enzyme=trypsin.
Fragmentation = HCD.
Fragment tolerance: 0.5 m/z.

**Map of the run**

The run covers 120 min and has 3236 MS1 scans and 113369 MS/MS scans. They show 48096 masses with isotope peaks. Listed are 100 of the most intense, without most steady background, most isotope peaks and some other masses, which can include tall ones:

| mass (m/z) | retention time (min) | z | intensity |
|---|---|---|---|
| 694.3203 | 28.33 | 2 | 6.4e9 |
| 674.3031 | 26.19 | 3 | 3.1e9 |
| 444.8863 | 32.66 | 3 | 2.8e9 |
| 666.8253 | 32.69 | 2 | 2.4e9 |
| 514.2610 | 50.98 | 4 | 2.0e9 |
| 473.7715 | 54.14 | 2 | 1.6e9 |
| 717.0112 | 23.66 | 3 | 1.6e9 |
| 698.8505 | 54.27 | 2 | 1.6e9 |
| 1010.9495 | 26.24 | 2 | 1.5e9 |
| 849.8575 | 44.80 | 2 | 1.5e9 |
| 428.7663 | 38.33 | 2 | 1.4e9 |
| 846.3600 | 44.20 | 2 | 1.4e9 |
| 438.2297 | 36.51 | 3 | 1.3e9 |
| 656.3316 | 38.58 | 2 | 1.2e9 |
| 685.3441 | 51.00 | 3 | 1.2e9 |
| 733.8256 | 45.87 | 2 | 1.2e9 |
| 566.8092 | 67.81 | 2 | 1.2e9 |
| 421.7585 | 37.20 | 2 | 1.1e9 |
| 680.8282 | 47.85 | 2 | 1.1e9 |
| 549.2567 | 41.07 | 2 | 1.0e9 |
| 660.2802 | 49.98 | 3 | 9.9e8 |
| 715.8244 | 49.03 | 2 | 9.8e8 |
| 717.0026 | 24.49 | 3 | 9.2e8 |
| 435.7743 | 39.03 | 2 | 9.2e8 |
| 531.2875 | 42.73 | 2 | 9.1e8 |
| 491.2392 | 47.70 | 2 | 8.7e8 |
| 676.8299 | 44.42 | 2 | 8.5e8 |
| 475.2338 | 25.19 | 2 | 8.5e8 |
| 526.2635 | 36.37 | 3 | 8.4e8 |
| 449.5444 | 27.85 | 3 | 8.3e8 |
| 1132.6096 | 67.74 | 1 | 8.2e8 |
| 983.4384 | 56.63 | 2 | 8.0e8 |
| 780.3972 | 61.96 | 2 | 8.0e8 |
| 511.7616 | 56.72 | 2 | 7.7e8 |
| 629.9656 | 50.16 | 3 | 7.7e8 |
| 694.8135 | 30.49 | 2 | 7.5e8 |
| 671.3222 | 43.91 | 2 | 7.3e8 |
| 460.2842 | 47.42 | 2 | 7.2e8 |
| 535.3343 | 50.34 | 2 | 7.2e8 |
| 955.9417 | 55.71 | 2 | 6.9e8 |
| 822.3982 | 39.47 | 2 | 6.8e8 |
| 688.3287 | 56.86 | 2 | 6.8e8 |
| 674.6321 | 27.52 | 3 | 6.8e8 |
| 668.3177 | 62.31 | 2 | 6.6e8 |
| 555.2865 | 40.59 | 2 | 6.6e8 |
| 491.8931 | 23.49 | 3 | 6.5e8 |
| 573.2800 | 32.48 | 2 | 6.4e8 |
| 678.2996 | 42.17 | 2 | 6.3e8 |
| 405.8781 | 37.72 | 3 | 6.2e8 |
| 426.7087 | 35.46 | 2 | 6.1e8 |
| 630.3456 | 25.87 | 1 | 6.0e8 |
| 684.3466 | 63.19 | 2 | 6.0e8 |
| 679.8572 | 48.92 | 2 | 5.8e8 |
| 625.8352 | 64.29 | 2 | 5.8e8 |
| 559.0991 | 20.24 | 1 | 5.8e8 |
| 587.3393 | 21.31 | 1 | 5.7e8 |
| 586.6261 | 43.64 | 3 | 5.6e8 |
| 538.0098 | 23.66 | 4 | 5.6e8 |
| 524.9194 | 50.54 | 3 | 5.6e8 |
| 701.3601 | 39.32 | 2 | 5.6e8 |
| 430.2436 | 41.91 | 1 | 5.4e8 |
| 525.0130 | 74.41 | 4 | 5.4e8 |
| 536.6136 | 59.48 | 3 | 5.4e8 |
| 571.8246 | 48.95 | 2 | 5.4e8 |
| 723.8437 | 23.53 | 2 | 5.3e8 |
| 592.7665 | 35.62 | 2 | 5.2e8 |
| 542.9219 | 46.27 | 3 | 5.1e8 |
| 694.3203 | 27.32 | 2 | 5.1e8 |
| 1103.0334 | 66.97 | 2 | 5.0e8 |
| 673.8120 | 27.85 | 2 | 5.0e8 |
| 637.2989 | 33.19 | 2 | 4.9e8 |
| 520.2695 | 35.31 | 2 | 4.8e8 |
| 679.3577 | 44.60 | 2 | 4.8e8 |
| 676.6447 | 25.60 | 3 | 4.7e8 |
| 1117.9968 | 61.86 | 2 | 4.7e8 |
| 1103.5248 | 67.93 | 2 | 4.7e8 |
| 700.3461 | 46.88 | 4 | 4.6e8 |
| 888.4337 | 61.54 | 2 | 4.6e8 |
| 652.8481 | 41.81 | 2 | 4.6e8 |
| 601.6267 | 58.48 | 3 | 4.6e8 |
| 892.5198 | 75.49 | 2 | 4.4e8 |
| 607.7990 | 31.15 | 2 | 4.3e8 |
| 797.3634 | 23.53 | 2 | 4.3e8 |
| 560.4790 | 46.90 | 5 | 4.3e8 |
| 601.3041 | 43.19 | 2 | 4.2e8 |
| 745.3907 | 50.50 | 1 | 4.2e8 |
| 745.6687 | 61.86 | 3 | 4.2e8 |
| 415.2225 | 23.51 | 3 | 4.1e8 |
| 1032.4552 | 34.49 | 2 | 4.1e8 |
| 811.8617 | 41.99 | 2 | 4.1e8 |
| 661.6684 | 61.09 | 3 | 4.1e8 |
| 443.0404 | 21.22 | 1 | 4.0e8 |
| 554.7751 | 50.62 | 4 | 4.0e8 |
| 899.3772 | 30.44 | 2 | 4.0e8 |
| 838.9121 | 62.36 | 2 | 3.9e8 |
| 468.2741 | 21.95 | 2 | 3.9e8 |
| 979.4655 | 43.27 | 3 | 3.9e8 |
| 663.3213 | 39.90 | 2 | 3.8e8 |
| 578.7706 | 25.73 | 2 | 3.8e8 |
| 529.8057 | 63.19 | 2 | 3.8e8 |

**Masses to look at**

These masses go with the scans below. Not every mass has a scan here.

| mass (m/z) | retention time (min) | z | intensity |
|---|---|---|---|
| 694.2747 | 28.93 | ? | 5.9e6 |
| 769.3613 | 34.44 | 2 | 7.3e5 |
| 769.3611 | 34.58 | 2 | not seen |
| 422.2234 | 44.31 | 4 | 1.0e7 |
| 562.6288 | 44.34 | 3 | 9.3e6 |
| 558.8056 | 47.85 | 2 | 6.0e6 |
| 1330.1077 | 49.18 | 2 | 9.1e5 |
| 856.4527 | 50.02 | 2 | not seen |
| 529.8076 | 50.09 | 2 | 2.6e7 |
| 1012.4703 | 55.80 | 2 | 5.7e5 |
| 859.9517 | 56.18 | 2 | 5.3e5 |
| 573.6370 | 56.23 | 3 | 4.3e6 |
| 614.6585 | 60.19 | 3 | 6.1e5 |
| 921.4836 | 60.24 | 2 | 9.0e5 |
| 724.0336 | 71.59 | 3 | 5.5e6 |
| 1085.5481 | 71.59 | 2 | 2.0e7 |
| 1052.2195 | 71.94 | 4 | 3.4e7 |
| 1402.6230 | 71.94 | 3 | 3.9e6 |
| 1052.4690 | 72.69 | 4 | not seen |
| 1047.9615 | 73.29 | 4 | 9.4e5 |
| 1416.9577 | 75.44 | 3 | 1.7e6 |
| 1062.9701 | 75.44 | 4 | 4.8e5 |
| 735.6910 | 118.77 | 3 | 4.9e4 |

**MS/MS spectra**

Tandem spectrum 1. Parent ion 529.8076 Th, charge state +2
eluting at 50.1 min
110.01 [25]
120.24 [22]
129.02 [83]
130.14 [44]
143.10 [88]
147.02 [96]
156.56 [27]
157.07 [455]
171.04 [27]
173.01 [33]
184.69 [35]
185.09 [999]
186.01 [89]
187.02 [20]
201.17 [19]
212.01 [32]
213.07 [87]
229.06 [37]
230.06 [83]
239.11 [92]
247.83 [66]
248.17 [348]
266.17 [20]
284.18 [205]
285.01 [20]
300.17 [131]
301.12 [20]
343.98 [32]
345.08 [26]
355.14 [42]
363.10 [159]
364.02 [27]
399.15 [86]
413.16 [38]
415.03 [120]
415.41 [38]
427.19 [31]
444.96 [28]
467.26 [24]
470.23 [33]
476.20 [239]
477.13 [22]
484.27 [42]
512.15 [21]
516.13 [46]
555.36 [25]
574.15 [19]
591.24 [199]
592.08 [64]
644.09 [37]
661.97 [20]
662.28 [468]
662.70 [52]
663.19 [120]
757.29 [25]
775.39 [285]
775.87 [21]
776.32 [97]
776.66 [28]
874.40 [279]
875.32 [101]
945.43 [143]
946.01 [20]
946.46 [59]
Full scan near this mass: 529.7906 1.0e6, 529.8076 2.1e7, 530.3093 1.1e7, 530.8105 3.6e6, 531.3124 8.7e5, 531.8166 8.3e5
Plausible peptides: {"IAVIADLDTK": 0.99}
Matched peaks:
129.02,y1-H2O
147.02,y1
157.07,a2
185.09,b2
230.06,y2-H2O
248.17,y2
266.17,b3-H2O
284.18,b3
363.10,y3
364.02,y3 M+1
476.20,y4
477.13,y4 M+1
555.36,a6
591.24,y5
592.08,y5 M+1
662.28,y6
757.29,y7-H2O
775.39,y7
874.40,y8
875.32,y8 M+1
945.43,y9

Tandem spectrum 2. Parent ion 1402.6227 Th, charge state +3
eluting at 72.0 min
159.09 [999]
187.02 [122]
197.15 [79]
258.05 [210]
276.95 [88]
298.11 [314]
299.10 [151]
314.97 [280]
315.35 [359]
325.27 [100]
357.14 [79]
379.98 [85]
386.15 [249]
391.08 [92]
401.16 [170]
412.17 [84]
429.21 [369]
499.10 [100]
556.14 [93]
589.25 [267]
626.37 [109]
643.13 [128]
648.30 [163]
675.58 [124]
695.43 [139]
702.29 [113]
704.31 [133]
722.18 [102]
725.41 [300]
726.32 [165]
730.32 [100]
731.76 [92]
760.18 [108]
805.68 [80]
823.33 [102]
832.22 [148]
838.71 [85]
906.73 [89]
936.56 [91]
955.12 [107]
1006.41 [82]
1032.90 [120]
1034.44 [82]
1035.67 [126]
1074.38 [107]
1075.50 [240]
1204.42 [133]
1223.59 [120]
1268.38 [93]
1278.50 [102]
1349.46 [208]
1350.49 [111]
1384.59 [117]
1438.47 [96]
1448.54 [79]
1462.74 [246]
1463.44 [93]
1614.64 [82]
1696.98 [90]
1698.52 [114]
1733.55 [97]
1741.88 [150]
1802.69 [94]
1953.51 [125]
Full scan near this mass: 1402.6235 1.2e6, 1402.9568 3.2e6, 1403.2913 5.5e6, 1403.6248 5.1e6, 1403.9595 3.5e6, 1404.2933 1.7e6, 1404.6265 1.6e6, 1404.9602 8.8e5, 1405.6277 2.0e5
Plausible peptides: {"DVWKPVPC[Carbamidomethyl]QIC[Carbamidomethyl]VC[Carbamidomethyl]DNGNVLC[Carbamidomethyl]DDVIC[Carbamidomethyl]DELKDC[Carbamidomethyl]PNAK": 0.90}
Matched peaks:
159.09,Imm-W
187.02,a2
197.15,b2-H2O
401.16,b3
412.17,y4-NH3 or b7++
429.21,y4
589.25,y5
626.37,b5
704.31,y6
722.18,y18+++
725.41,b6
726.32,b6 M+1
731.76,y12++
760.18,y19+++
936.56,b15++
1032.90,y17++ or y26+++
1074.38,y9
1075.50,y27+++
1223.59,b10
1349.46,y11
1350.49,y11 M+1
1462.74,y12

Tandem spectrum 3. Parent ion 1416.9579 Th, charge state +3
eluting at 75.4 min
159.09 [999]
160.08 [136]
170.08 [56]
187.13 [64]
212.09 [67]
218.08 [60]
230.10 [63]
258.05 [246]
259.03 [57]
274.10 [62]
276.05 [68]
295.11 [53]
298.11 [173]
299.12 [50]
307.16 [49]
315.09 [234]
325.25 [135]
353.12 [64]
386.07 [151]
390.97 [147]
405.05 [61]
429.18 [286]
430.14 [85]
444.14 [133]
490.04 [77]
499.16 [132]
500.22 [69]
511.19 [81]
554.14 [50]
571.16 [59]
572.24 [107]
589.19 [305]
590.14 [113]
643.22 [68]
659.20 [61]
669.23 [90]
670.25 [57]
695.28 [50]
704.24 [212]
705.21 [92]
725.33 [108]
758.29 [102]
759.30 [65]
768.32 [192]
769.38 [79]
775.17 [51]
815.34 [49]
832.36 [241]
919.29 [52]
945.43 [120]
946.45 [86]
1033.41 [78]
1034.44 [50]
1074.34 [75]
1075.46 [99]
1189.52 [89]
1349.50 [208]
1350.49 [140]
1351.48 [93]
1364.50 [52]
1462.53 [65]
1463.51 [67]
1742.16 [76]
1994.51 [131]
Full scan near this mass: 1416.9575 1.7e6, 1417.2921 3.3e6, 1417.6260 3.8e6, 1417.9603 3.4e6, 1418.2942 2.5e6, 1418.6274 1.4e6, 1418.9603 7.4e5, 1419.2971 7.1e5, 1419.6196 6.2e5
Relative to scan 2, the neutral mass is about 43.01 Da heavier. The peaks in common include that scan's y4, y5, y6, y9, y11, y12 and y27+++. Shifted by that mass: scan 2's b3 to 444.14, b5 to 669.23, b6 to 768.32.
Plausible peptides: {"[Carbamyl]-DVWKPVPC[Carbamidomethyl]QIC[Carbamidomethyl]VC[Carbamidomethyl]DNGNVLC[Carbamidomethyl]DDVIC[Carbamidomethyl]DELKDC[Carbamidomethyl]PNAK": 0.90}
Matched peaks:
159.09,Imm-W
218.08,y2
230.10,a2
258.05,b2
295.11,y5++
315.09,y3-NH3
353.12,y6++
429.18,y4
430.14,y4 M+1
444.14,b3
554.14,b4-H2O
571.16,y5-H2O
572.24,b4
589.19,y5
590.14,y5 M+1
669.23,b5
704.24,y6
705.21,y6 M+1
768.32,b6
769.38,b6 M+1
815.34,y7-NH3
832.36,y7
945.43,y8
946.45,y8 M+1
1074.34,y9
1075.46,y27+++
1189.52,y10
1349.50,y11
1350.49,y11 M+1
1364.50,y34+++
1462.53,y12
1463.51,y12 M+1

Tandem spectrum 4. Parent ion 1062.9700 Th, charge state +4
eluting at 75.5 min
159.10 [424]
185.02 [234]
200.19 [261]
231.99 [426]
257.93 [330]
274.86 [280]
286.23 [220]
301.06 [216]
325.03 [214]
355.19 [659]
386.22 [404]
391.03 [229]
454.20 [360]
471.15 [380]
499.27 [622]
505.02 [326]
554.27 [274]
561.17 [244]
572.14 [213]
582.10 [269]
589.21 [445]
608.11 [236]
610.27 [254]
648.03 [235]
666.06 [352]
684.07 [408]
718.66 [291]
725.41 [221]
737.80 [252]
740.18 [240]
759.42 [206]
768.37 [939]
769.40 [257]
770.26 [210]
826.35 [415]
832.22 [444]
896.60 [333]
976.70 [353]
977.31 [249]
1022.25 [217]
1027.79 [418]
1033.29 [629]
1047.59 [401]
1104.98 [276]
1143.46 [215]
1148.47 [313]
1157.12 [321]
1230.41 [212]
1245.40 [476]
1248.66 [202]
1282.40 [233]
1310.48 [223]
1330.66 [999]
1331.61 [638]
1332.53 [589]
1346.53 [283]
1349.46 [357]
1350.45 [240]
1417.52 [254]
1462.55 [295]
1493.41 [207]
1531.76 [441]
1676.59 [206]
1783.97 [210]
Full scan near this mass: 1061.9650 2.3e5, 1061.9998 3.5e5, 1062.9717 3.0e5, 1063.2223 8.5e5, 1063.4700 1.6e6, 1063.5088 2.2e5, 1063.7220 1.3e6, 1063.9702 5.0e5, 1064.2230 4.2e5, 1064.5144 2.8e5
Plausible peptides: {"[Carbamyl]-DVWKPVPC[Carbamidomethyl]QIC[Carbamidomethyl]VC[Carbamidomethyl]DNGNVLC[Carbamidomethyl]DDVIC[Carbamidomethyl]DELKDC[Carbamidomethyl]PNAK": 0.40}
Matched peaks:
159.10,Imm-W
200.19,y2-H2O
257.93,b2
554.27,b4-H2O
572.14,b4 or y5-NH3
589.21,y5
768.37,b6
769.40,b6 M+1
832.22,y7
896.60,y15++
1033.29,y17++
1248.66,b10-H2O
1282.40,y22++
1349.46,y11
1350.45,y11 M+1
1462.55,y12
1676.59,y14

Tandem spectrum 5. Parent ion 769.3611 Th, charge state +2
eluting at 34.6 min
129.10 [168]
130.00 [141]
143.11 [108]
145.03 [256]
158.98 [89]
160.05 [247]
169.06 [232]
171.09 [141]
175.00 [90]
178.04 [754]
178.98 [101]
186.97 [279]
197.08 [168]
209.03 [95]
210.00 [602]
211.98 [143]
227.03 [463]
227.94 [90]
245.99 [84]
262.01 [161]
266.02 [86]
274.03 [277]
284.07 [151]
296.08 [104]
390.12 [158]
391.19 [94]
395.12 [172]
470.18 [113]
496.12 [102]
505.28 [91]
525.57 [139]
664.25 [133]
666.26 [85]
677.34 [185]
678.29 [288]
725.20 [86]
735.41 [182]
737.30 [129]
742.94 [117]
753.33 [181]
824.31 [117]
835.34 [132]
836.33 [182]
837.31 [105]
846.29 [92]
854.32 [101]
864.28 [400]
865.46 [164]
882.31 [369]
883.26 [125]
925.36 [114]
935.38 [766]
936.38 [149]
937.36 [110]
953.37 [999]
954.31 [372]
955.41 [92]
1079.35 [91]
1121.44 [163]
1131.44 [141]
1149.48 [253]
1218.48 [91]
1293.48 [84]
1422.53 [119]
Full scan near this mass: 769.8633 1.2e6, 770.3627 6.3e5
Plausible peptides: {"ESGALTHGEAPVSGEP": 0.98}
Matched peaks:
227.03,y2-H2O
245.99,a3
274.03,b3
284.07,y3-H2O
470.18,y5-H2O
678.29,b7-H2O
753.33,b8
824.31,y9-H2O
854.32,a9
864.28,b9-H2O
865.46,b9-H2O M+1
882.31,b9
883.26,b9 M+1
925.36,a10
935.38,b10-H2O
936.38,b10-H2O M+1
953.37,b10
954.31,b10 M+1
1131.44,b12-H2O
1149.48,b12
1218.48,b13-H2O
1293.48,b14
1422.53,b15

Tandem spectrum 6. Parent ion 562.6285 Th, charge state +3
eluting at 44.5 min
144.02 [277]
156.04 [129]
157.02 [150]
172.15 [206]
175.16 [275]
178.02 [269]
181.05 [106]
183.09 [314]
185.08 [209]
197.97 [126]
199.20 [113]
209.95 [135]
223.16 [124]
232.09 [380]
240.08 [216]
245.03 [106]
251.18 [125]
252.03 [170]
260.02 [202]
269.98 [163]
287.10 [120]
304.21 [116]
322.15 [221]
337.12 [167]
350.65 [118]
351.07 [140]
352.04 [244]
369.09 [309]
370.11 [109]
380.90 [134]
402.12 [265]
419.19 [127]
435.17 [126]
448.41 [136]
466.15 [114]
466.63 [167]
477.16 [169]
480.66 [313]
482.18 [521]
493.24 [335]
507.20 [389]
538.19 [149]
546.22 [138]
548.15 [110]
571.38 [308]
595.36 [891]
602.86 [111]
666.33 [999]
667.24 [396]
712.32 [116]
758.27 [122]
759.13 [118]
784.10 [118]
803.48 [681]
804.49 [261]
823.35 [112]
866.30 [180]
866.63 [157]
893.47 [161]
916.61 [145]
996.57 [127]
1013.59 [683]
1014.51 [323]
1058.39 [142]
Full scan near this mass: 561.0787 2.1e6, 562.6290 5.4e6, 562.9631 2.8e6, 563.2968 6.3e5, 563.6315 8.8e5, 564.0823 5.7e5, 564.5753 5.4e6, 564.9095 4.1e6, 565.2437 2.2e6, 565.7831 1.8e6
Plausible peptides: {"[Carbamyl]-QDEEKPLHALLHGR": 0.85}
Matched peaks:
144.02,a1 or b2++
172.15,b1
175.16,y1
185.08,y3++
232.09,y2
287.10,b2
337.12,b5++
369.09,y3
370.11,y3 M+1
482.18,y4
507.20,y9++
546.22,b9++
571.38,y10++
595.36,y5
602.86,b10++
666.33,y6
667.24,y6 M+1
803.48,y7
804.49,y7 M+1
916.61,y8
996.57,y9-NH3
1013.59,y9
1014.51,y9 M+1

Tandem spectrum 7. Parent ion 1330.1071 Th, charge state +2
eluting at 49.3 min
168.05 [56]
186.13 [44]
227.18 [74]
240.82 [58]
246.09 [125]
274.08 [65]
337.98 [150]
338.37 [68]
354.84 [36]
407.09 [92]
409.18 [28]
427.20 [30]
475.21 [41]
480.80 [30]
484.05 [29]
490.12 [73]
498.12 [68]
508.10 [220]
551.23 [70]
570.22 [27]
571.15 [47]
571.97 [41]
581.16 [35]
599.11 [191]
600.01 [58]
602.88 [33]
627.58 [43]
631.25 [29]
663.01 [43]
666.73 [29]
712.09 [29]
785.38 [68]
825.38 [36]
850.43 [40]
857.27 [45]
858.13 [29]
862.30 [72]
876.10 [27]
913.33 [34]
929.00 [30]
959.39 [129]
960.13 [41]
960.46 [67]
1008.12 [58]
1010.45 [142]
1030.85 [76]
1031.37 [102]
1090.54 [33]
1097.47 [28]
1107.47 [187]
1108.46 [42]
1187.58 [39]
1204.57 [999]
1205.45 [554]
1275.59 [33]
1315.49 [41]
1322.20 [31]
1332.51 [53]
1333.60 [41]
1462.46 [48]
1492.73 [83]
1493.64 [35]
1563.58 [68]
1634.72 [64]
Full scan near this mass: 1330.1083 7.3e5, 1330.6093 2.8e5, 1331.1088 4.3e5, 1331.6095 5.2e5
Plausible peptides: {"C[Pyro-carbamidomethyl]PPC[Carbamidomethyl]TPESLAAC[Carbamidomethyl]KPPPGAAAGPAGDAR": 0.75}
Matched peaks:
246.09,y2
337.98,b3
498.12,b4
571.15,a5
581.16,b5-H2O
599.11,b5
600.01,b5 M+1
602.88,y14++
785.38,y9
913.33,y11
1010.45,y12
1031.37,y22++
1090.54,y13-NH3
1107.47,y13
1108.46,y13 M+1
1187.58,y14-NH3
1204.57,y14
1205.45,y14 M+1
1492.73,y16
1493.64,y16 M+1
1634.72,y18

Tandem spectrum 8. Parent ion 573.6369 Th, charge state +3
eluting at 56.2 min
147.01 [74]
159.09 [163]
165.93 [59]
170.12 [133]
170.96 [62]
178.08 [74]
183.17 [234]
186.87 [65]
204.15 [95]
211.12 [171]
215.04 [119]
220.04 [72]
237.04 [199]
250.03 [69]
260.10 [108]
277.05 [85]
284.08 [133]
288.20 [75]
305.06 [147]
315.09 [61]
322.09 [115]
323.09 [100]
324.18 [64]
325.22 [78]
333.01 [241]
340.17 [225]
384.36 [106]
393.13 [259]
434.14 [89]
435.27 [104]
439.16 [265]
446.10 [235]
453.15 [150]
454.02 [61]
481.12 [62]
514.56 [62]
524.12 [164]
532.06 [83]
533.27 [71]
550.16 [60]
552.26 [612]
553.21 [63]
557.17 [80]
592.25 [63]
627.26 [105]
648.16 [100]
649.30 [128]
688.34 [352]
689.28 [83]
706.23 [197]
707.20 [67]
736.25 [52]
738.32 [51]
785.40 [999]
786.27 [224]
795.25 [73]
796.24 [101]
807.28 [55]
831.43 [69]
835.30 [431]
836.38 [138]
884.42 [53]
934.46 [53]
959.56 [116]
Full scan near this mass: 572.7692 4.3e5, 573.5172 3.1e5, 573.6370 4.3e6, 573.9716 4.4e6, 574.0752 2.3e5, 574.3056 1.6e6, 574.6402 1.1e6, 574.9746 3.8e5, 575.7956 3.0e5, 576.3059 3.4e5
Plausible peptides: {"VHSDLPGEVPLELGEK": 0.99}
Matched peaks:
147.01,y1
237.04,b2
277.05,b5++
288.20,y5++
315.09,y3-H2O
325.22,b6++
333.01,y3
393.13,y7++
439.16,b4
446.10,y4
552.26,b5
553.21,b5 M+1
557.17,y5-H2O
649.30,b6
688.34,y6
689.28,y6 M+1
706.23,b7
707.20,b7 M+1
785.40,y7
786.27,y7 M+1
835.30,b8
836.38,b8 M+1
884.42,y8
934.46,b9

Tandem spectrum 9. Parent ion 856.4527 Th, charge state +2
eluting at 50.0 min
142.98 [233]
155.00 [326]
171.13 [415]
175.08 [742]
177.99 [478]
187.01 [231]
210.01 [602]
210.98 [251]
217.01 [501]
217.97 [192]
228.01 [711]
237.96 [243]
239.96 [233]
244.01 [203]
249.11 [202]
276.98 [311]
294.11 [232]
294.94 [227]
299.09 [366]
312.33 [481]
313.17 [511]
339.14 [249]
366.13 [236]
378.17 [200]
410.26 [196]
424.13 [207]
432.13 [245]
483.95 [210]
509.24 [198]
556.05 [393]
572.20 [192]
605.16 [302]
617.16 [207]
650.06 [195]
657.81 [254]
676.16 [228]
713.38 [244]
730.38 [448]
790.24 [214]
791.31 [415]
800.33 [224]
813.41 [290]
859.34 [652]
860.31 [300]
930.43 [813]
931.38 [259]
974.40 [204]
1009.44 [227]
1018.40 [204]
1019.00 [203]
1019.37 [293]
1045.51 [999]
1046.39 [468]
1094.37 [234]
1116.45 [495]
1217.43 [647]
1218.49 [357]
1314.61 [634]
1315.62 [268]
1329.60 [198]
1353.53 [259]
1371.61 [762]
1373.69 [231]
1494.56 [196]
Plausible peptides: {"VAGLGPTADAEGGLAGTVR": 0.99}
Matched peaks:
142.98,a2
171.13,b2
175.08,y1
210.01,b3-H2O
228.01,b3
313.17,a4
432.13,y4
657.81,y14++
713.38,y8-NH3
730.38,y8
859.34,y9
860.31,y9 M+1
930.43,y10
931.38,y10 M+1
1045.51,y11
1046.39,y11 M+1
1116.45,y12
1217.43,y13
1218.49,y13 M+1
1314.61,y14
1315.62,y14 M+1
1353.53,y15-H2O
1371.61,y15

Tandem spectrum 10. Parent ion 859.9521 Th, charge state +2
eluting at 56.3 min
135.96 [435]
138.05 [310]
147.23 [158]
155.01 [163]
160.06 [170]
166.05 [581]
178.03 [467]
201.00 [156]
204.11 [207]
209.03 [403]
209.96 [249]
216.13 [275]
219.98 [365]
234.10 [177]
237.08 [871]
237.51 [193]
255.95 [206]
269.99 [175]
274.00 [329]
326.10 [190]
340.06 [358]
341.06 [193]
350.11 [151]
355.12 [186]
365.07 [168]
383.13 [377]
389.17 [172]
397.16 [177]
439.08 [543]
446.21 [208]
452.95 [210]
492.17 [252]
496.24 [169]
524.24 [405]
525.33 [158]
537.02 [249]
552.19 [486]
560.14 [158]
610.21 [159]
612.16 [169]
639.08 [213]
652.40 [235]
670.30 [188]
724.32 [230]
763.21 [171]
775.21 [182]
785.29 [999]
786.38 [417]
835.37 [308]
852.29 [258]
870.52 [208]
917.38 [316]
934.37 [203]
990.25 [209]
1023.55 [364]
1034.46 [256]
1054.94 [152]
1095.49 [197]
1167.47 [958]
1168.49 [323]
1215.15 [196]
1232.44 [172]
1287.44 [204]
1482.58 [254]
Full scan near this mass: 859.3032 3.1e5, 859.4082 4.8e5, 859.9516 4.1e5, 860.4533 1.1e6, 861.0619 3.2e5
Same neutral mass as scan 8, at another charge and at about the same time. Recurring here: scan 8's b2, b4, b5, b8, b9, y1, y4 and y7.
Plausible peptides: {"VHSDLPGEVPLELGEK": 0.90}
Matched peaks:
147.23,y1
209.03,a2
237.08,b2
439.08,b4
446.21,y4
524.24,a5
552.19,b5
670.30,y6-H2O
785.29,y7
786.38,y7 M+1
835.37,b8
934.37,b9
1167.47,y11
1168.49,y11 M+1
1482.58,y14

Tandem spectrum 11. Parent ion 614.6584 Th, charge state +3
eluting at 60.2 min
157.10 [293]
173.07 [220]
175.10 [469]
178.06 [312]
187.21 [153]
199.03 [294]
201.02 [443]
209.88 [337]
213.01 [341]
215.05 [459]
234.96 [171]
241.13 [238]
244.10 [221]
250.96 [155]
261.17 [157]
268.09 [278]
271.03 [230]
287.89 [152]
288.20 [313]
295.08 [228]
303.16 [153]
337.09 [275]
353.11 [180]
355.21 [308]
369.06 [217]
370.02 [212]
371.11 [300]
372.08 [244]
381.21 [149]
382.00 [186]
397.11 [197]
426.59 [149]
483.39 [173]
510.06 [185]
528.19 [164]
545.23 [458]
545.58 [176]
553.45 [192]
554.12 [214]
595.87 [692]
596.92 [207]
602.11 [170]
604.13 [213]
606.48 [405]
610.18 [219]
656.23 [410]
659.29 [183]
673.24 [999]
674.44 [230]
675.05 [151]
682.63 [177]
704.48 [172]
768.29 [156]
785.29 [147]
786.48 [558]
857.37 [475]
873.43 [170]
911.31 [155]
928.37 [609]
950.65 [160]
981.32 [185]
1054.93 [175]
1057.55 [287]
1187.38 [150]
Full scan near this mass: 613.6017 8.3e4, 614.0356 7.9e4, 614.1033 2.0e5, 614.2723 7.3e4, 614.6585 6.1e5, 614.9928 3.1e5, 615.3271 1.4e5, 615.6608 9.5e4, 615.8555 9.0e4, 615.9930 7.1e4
Plausible peptides: {"LEATLQEEAAIQQELR": 0.99}
Matched peaks:
157.10,y1-H2O
175.10,y1
215.05,a2
271.03,y2-NH3
288.20,y2
337.09,y5++
397.11,b4-H2O
528.19,b5
545.23,y4
656.23,b6
673.24,y5
674.44,y5 M+1
704.48,b13-H2O++
768.29,b7-NH3 or y6-H2O
785.29,b7
786.48,y6
857.37,y7
928.37,y8
1057.55,y9

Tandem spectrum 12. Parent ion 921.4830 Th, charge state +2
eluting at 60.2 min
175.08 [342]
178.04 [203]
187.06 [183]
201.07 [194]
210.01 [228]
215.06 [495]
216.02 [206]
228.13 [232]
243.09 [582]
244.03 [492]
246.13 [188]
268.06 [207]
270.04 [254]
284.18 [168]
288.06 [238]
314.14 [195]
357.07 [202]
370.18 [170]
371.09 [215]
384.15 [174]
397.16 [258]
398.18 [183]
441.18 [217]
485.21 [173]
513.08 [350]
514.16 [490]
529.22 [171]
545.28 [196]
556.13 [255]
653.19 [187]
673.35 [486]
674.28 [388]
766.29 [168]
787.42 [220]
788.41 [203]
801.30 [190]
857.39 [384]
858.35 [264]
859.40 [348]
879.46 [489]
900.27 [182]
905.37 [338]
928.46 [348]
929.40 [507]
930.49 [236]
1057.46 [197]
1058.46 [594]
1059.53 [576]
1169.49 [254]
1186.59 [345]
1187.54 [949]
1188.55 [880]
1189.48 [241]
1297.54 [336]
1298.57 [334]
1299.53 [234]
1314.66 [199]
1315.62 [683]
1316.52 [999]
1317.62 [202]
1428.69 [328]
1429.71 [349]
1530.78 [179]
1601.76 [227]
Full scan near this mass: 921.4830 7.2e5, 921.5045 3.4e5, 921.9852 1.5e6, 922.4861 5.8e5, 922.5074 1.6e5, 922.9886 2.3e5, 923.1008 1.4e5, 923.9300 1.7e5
Same neutral mass as scan 11, at another charge and at about the same time. Recurring here: that scan's y1, y2, y4, y5, y7, y8 and y9.
Plausible peptides: {"LEATLQEEAAIQQELR": 0.99}
Matched peaks:
175.08,y1
215.06,a2
243.09,b2
288.06,y2
314.14,b3
397.16,b4-H2O
529.22,y9++
545.28,y4
673.35,y5
857.39,y7
858.35,y7 M+1
928.46,y8
1057.46,y9
1169.49,b11
1186.59,y10
1297.54,b12
1298.57,b12 M+1
1314.66,y11

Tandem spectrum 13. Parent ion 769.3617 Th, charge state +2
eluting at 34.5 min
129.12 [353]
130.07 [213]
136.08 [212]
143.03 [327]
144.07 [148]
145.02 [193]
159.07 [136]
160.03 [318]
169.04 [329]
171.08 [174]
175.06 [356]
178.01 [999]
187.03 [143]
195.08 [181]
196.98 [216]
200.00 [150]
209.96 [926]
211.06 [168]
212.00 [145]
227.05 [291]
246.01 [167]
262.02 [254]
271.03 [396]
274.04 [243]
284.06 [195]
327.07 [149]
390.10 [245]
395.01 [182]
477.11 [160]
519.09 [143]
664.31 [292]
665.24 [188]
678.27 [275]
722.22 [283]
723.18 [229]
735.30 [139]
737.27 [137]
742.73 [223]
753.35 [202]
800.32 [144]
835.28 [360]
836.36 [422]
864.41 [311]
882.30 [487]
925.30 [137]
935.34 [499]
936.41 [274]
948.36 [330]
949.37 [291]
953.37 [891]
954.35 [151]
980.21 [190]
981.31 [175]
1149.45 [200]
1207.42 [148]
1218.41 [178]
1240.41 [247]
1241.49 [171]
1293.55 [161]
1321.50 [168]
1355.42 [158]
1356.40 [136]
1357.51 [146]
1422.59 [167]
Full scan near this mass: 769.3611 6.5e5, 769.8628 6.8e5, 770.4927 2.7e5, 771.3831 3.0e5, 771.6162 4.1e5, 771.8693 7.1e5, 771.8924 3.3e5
The same precursor as scan 5 and at about the same time. Recurring here: that scan's b3, b8, b9, b10, b12, b14 and b15.
Plausible peptides: {"ESGALTHGEAPVSGEP": 0.99}
Matched peaks:
227.05,y2-H2O
246.01,a3
274.04,b3
284.06,y3-H2O
327.07,b4-H2O
678.27,b7-H2O
735.30,b8-H2O
753.35,b8
864.41,b9-H2O
882.30,b9
935.34,b10-H2O
936.41,b10-H2O M+1
953.37,b10
954.35,b10 M+1
1149.45,b12
1218.41,b13-H2O
1293.55,b14
1321.50,y14
1422.59,b15

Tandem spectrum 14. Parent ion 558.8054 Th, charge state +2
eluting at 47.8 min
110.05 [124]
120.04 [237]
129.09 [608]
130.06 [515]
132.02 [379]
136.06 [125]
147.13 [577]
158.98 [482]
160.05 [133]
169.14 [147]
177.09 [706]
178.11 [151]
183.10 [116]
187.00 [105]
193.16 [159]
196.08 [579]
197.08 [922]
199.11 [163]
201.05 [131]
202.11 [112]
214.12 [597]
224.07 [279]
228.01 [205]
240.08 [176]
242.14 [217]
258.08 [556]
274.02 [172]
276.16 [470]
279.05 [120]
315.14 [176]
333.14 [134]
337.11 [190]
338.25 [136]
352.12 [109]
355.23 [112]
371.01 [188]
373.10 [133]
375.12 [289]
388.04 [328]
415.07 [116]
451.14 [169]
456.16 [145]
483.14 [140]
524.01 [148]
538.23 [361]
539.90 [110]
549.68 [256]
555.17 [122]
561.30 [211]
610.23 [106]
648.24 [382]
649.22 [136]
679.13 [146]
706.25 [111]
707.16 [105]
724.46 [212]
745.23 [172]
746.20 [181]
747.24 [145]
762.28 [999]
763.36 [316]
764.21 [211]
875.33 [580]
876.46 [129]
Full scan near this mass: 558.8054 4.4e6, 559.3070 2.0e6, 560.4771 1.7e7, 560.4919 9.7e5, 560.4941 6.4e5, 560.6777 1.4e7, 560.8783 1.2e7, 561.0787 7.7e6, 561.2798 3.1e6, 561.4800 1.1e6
Plausible peptides: {"QLINSWVEK": 0.99}
Matched peaks:
129.09,y1-H2O
147.13,y1
158.98,Imm-W
214.12,a2
224.07,b2-H2O
242.14,b2
276.16,y2
337.11,b3-H2O
355.23,b3
375.12,y3
451.14,b4-H2O
538.23,b5-H2O
549.68,p-H2O++
561.30,y4
648.24,y5
649.22,y5 M+1
762.28,y6
763.36,y6 M+1
875.33,y7
876.46,y7 M+1

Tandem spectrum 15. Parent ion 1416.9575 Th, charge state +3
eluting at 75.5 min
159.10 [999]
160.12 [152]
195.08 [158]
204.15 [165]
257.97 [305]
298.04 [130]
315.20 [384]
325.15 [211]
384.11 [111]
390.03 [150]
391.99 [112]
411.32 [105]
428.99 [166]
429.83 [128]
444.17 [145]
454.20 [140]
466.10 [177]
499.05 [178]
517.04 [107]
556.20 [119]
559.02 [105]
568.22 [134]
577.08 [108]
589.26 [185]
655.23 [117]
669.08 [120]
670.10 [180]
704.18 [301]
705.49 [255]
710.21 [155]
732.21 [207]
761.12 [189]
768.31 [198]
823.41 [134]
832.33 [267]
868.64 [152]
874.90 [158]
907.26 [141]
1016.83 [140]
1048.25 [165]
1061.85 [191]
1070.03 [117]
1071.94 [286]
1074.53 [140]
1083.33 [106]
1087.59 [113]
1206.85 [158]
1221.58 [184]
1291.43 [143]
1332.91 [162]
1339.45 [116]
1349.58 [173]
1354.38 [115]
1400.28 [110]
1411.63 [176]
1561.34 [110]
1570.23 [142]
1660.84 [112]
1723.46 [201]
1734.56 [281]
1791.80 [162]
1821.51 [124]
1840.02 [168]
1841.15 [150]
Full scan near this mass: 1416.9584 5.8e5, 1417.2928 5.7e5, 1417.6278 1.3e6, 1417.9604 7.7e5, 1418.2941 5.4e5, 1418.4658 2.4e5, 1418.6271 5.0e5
Plausible peptides: {"[Carbamyl]-DVWKPVPC[Carbamidomethyl]QIC[Carbamidomethyl]VC[Carbamidomethyl]DNGNVLC[Carbamidomethyl]DDVIC[Carbamidomethyl]DELKDC[Carbamidomethyl]PNAK": 0.40}
Matched peaks:
159.10,Imm-W
257.97,b2
315.20,y3-NH3
428.99,y4
444.17,b3
577.08,b9++
589.26,y5
669.08,b5
704.18,y6
768.31,b6
832.33,y7
1074.53,y9
1349.58,y11
1791.80,y15

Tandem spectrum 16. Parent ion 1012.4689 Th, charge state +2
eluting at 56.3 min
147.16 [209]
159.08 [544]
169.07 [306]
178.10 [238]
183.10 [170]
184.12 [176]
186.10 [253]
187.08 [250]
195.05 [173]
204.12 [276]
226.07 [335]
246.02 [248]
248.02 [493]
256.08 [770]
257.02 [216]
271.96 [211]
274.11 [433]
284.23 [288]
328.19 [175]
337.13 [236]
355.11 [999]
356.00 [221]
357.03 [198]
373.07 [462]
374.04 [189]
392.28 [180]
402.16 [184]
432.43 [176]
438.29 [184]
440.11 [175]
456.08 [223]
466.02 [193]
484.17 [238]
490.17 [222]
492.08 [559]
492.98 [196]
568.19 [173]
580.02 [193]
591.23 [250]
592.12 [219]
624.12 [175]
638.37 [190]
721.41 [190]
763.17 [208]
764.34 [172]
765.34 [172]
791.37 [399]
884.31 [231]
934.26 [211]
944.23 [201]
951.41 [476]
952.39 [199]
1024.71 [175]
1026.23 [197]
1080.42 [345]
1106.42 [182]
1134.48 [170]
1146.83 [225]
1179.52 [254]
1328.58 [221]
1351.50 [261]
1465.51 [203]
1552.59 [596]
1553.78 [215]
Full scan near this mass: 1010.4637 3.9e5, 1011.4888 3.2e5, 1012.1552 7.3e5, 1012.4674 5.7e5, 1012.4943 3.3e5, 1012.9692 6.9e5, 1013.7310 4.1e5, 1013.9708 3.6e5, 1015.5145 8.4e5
Plausible peptides: {"WSVVSNGDVEC[Carbamidomethyl]TVVDETK": 0.99}
Matched peaks:
147.16,y1
246.02,a2
248.02,y2
256.08,b2-H2O
274.11,b2
355.11,b3-H2O
356.00,b3-H2O M+1
373.07,b3
492.08,y4
492.98,y4 M+1
591.23,y5
791.37,y7
934.26,y8-NH3
951.41,y8
952.39,y8 M+1
1080.42,y9
1179.52,y10
1351.50,y12
1465.51,y13
1552.59,y14
1553.78,y14 M+1

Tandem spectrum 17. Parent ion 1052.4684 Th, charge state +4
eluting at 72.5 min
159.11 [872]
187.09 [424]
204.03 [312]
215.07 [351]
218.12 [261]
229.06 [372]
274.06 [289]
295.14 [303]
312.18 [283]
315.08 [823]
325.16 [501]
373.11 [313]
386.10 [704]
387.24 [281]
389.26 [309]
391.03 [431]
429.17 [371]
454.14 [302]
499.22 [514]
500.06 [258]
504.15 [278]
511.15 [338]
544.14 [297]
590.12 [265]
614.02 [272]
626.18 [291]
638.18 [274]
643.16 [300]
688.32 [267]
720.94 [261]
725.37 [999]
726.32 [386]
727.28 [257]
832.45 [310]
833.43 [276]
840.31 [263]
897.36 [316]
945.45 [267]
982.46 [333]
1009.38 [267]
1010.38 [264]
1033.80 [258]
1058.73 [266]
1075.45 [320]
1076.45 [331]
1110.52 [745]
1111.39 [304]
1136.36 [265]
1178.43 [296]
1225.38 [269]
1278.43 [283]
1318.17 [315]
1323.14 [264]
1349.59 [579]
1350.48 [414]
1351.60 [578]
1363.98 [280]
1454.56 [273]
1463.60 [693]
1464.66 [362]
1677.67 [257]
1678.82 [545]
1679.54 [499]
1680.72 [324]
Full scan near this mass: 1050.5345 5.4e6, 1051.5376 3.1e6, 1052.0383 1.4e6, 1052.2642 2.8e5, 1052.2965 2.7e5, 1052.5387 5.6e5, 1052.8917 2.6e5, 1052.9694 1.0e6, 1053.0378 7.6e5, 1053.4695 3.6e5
Plausible peptides: {"DVWKPVPC[Carbamidomethyl]QIC[Carbamidomethyl]VC[Carbamidomethyl]DNGNVLC[Carbamidomethyl]DDVIC[Carbamidomethyl]DELKDC[Carbamidomethyl]PNAK at M+1": 0.40, "DVWKPVPC[Carbamidomethyl]QIC[Carbamidomethyl]VC[Carbamidomethyl]DNGNVLC[Carbamidomethyl]DDVIC[Carbamidomethyl]DELKDC[Carbamidomethyl]PN[Deamidated]AK": 0.20, "DVWKPVPC[Carbamidomethyl]QIC[Carbamidomethyl]VC[Carbamidomethyl]DN[Deamidated]GNVLC[Carbamidomethyl]DDVIC[Carbamidomethyl]DELKDC[Carbamidomethyl]PNAK": 0.10}
Matched peaks (first sequence):
159.11,Imm-W
187.09,a2
215.07,b2
218.12,y2
295.14,y5++
373.11,a3
429.17,y4
626.18,b5
725.37,b6
726.32,b6 M+1
832.45,y7
945.45,y8
982.46,b8
1075.45,y27+++
1110.52,b9
1111.39,b9 M+1
1225.38,y21++
1323.14,b22++
1349.59,y11
1350.48,y11 M+1
1678.82,b28-H2O++

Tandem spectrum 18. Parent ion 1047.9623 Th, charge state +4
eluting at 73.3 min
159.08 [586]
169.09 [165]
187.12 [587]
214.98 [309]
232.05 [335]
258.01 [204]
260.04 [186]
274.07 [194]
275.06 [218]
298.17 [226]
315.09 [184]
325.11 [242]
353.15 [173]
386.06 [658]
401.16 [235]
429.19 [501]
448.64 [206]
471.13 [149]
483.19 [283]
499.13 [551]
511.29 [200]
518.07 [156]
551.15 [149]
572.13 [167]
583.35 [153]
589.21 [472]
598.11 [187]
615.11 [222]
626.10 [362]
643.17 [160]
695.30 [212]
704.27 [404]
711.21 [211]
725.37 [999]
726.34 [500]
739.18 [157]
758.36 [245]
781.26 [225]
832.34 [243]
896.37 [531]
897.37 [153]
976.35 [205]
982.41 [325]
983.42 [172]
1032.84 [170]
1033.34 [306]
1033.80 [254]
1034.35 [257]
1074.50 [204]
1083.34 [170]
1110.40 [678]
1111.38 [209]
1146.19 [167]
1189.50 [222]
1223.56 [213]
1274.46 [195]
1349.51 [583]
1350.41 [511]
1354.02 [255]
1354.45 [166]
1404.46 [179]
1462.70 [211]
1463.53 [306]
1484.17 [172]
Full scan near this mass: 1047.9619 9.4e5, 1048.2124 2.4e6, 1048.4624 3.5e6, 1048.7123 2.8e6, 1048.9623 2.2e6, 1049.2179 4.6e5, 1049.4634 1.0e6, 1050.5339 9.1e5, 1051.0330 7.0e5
Plausible peptides: {"DVWKPVPC[Carbamidomethyl]QIC[Carbamidomethyl]VC[Carbamidomethyl]DN[Ammonia-loss]GNVLC[Carbamidomethyl]DDVIC[Carbamidomethyl]DELKDC[Carbamidomethyl]PNAK": 0.35, "DVWKPVPC[Carbamidomethyl]QIC[Carbamidomethyl]VC[Carbamidomethyl]DNGN[Ammonia-loss]VLC[Carbamidomethyl]DDVIC[Carbamidomethyl]DELKDC[Carbamidomethyl]PNAK": 0.35}
The fragments leave the site open.
Matched peaks (first sequence):
159.08,Imm-W
187.12,a2
214.98,b2
315.09,y3-NH3
401.16,b3
429.19,y4
511.29,b4-H2O
572.13,y5-NH3
589.21,y5
704.27,y6
725.37,b6
726.34,b6 M+1
781.26,y13++
832.34,y7
896.37,y15++
976.35,y16++
982.41,b8
983.42,b8 M+1
1033.34,y17++
1074.50,y9
1110.40,b9
1111.38,b9 M+1
1189.50,y10
1223.56,b10
1274.46,y22++
1349.51,y11
1350.41,y11 M+1
1354.02,y23++
1462.70,y12

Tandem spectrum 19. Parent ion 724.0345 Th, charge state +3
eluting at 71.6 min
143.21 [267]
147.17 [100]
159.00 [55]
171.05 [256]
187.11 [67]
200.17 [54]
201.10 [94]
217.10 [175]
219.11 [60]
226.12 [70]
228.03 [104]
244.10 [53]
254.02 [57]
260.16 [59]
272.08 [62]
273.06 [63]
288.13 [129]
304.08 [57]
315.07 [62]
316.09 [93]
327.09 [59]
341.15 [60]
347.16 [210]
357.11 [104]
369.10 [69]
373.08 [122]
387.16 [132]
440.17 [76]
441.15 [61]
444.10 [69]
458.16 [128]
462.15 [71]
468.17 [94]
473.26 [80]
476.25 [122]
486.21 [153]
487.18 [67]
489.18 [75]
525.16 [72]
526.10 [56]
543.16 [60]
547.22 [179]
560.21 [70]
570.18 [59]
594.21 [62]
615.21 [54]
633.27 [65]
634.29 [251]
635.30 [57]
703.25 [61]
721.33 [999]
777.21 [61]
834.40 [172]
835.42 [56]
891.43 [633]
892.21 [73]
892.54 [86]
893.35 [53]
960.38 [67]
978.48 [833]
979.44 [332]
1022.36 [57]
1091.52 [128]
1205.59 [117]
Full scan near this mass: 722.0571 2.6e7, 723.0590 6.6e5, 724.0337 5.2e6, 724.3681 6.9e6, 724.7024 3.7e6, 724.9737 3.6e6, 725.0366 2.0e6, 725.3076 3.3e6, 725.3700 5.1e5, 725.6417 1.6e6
Plausible peptides: {"GITDVFSSSANLSGISSAESLK": 0.99}
Matched peaks:
147.17,y1
171.05,b2
244.10,a3
254.02,b3-H2O
260.16,y2
272.08,b3
347.16,y3
369.10,b4-H2O
387.16,b4
458.16,y4-H2O or a5
468.17,b5-H2O
476.25,y4
486.21,b5
487.18,b5 M+1
547.22,y5
615.21,b6-H2O
633.27,b6
634.29,y6
635.30,y6 M+1
721.33,y7
834.40,y8
835.42,y8 M+1
891.43,y9
960.38,y10-H2O
978.48,y10
979.44,y10 M+1
1091.52,y11
1205.59,y12

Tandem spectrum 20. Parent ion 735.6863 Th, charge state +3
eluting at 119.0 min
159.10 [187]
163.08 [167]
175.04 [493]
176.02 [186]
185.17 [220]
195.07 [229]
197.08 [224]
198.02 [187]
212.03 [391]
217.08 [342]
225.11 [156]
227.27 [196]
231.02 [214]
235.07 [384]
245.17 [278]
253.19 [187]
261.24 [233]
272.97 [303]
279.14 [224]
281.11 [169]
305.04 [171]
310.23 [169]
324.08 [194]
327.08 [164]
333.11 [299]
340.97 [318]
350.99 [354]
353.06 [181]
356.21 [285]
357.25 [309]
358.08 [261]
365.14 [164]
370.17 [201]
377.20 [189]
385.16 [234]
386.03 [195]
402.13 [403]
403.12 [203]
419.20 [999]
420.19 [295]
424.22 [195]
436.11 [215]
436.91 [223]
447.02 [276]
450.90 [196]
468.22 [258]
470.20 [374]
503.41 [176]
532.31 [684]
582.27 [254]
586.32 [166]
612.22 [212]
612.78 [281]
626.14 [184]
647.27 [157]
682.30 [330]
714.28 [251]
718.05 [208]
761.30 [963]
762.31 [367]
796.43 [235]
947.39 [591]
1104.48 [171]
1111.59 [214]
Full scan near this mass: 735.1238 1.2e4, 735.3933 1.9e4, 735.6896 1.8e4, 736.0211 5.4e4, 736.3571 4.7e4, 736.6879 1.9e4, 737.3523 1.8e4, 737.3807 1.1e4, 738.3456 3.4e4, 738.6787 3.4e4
Plausible peptides: none found

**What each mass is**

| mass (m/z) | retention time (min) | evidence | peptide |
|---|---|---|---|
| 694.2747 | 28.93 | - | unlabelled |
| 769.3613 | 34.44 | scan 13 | ESGALTHGEAPVSGEP |
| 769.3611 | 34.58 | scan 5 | ESGALTHGEAPVSGEP |
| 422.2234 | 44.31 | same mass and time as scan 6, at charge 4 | [Carbamyl]-QDEEKPLHALLHGR |
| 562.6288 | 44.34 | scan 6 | [Carbamyl]-QDEEKPLHALLHGR |
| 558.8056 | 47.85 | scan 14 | QLINSWVEK |
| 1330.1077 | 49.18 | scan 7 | C[Pyro-carbamidomethyl]PPC[Carbamidomethyl]TPESLAAC[Carbamidomethyl]KPPPGAAAGPAGDAR (uncertain) |
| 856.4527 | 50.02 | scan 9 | VAGLGPTADAEGGLAGTVR |
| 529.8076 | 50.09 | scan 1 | IAVIADLDTK |
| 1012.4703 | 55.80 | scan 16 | WSVVSNGDVEC[Carbamidomethyl]TVVDETK |
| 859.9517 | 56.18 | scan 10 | VHSDLPGEVPLELGEK |
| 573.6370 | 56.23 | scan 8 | VHSDLPGEVPLELGEK |
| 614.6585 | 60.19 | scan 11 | LEATLQEEAAIQQELR |
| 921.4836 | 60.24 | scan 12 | LEATLQEEAAIQQELR |
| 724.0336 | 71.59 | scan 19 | GITDVFSSSANLSGISSAESLK |
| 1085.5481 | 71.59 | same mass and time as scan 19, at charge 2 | GITDVFSSSANLSGISSAESLK |
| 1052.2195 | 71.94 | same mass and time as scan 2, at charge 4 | DVWKPVPC[Carbamidomethyl]QIC[Carbamidomethyl]VC[Carbamidomethyl]DNGNVLC[Carbamidomethyl]DDVIC[Carbamidomethyl]DELKDC[Carbamidomethyl]PNAK |
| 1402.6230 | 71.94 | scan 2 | DVWKPVPC[Carbamidomethyl]QIC[Carbamidomethyl]VC[Carbamidomethyl]DNGNVLC[Carbamidomethyl]DDVIC[Carbamidomethyl]DELKDC[Carbamidomethyl]PNAK |
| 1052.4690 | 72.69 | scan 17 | DVWKPVPC[Carbamidomethyl]QIC[Carbamidomethyl]VC[Carbamidomethyl]DNGNVLC[Carbamidomethyl]DDVIC[Carbamidomethyl]DELKDC[Carbamidomethyl]PNAK at M+1 (only a guess) |
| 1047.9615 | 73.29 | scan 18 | DVWKPVPC[Carbamidomethyl]QIC[Carbamidomethyl]VC[Carbamidomethyl]DN[Ammonia-loss]GNVLC[Carbamidomethyl]DDVIC[Carbamidomethyl]DELKDC[Carbamidomethyl]PNAK (only a guess) |
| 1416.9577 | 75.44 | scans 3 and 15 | [Carbamyl]-DVWKPVPC[Carbamidomethyl]QIC[Carbamidomethyl]VC[Carbamidomethyl]DNGNVLC[Carbamidomethyl]DDVIC[Carbamidomethyl]DELKDC[Carbamidomethyl]PNAK |
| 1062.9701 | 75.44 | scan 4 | [Carbamyl]-DVWKPVPC[Carbamidomethyl]QIC[Carbamidomethyl]VC[Carbamidomethyl]DNGNVLC[Carbamidomethyl]DDVIC[Carbamidomethyl]DELKDC[Carbamidomethyl]PNAK (only a guess) |
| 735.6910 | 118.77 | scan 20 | unlabelled |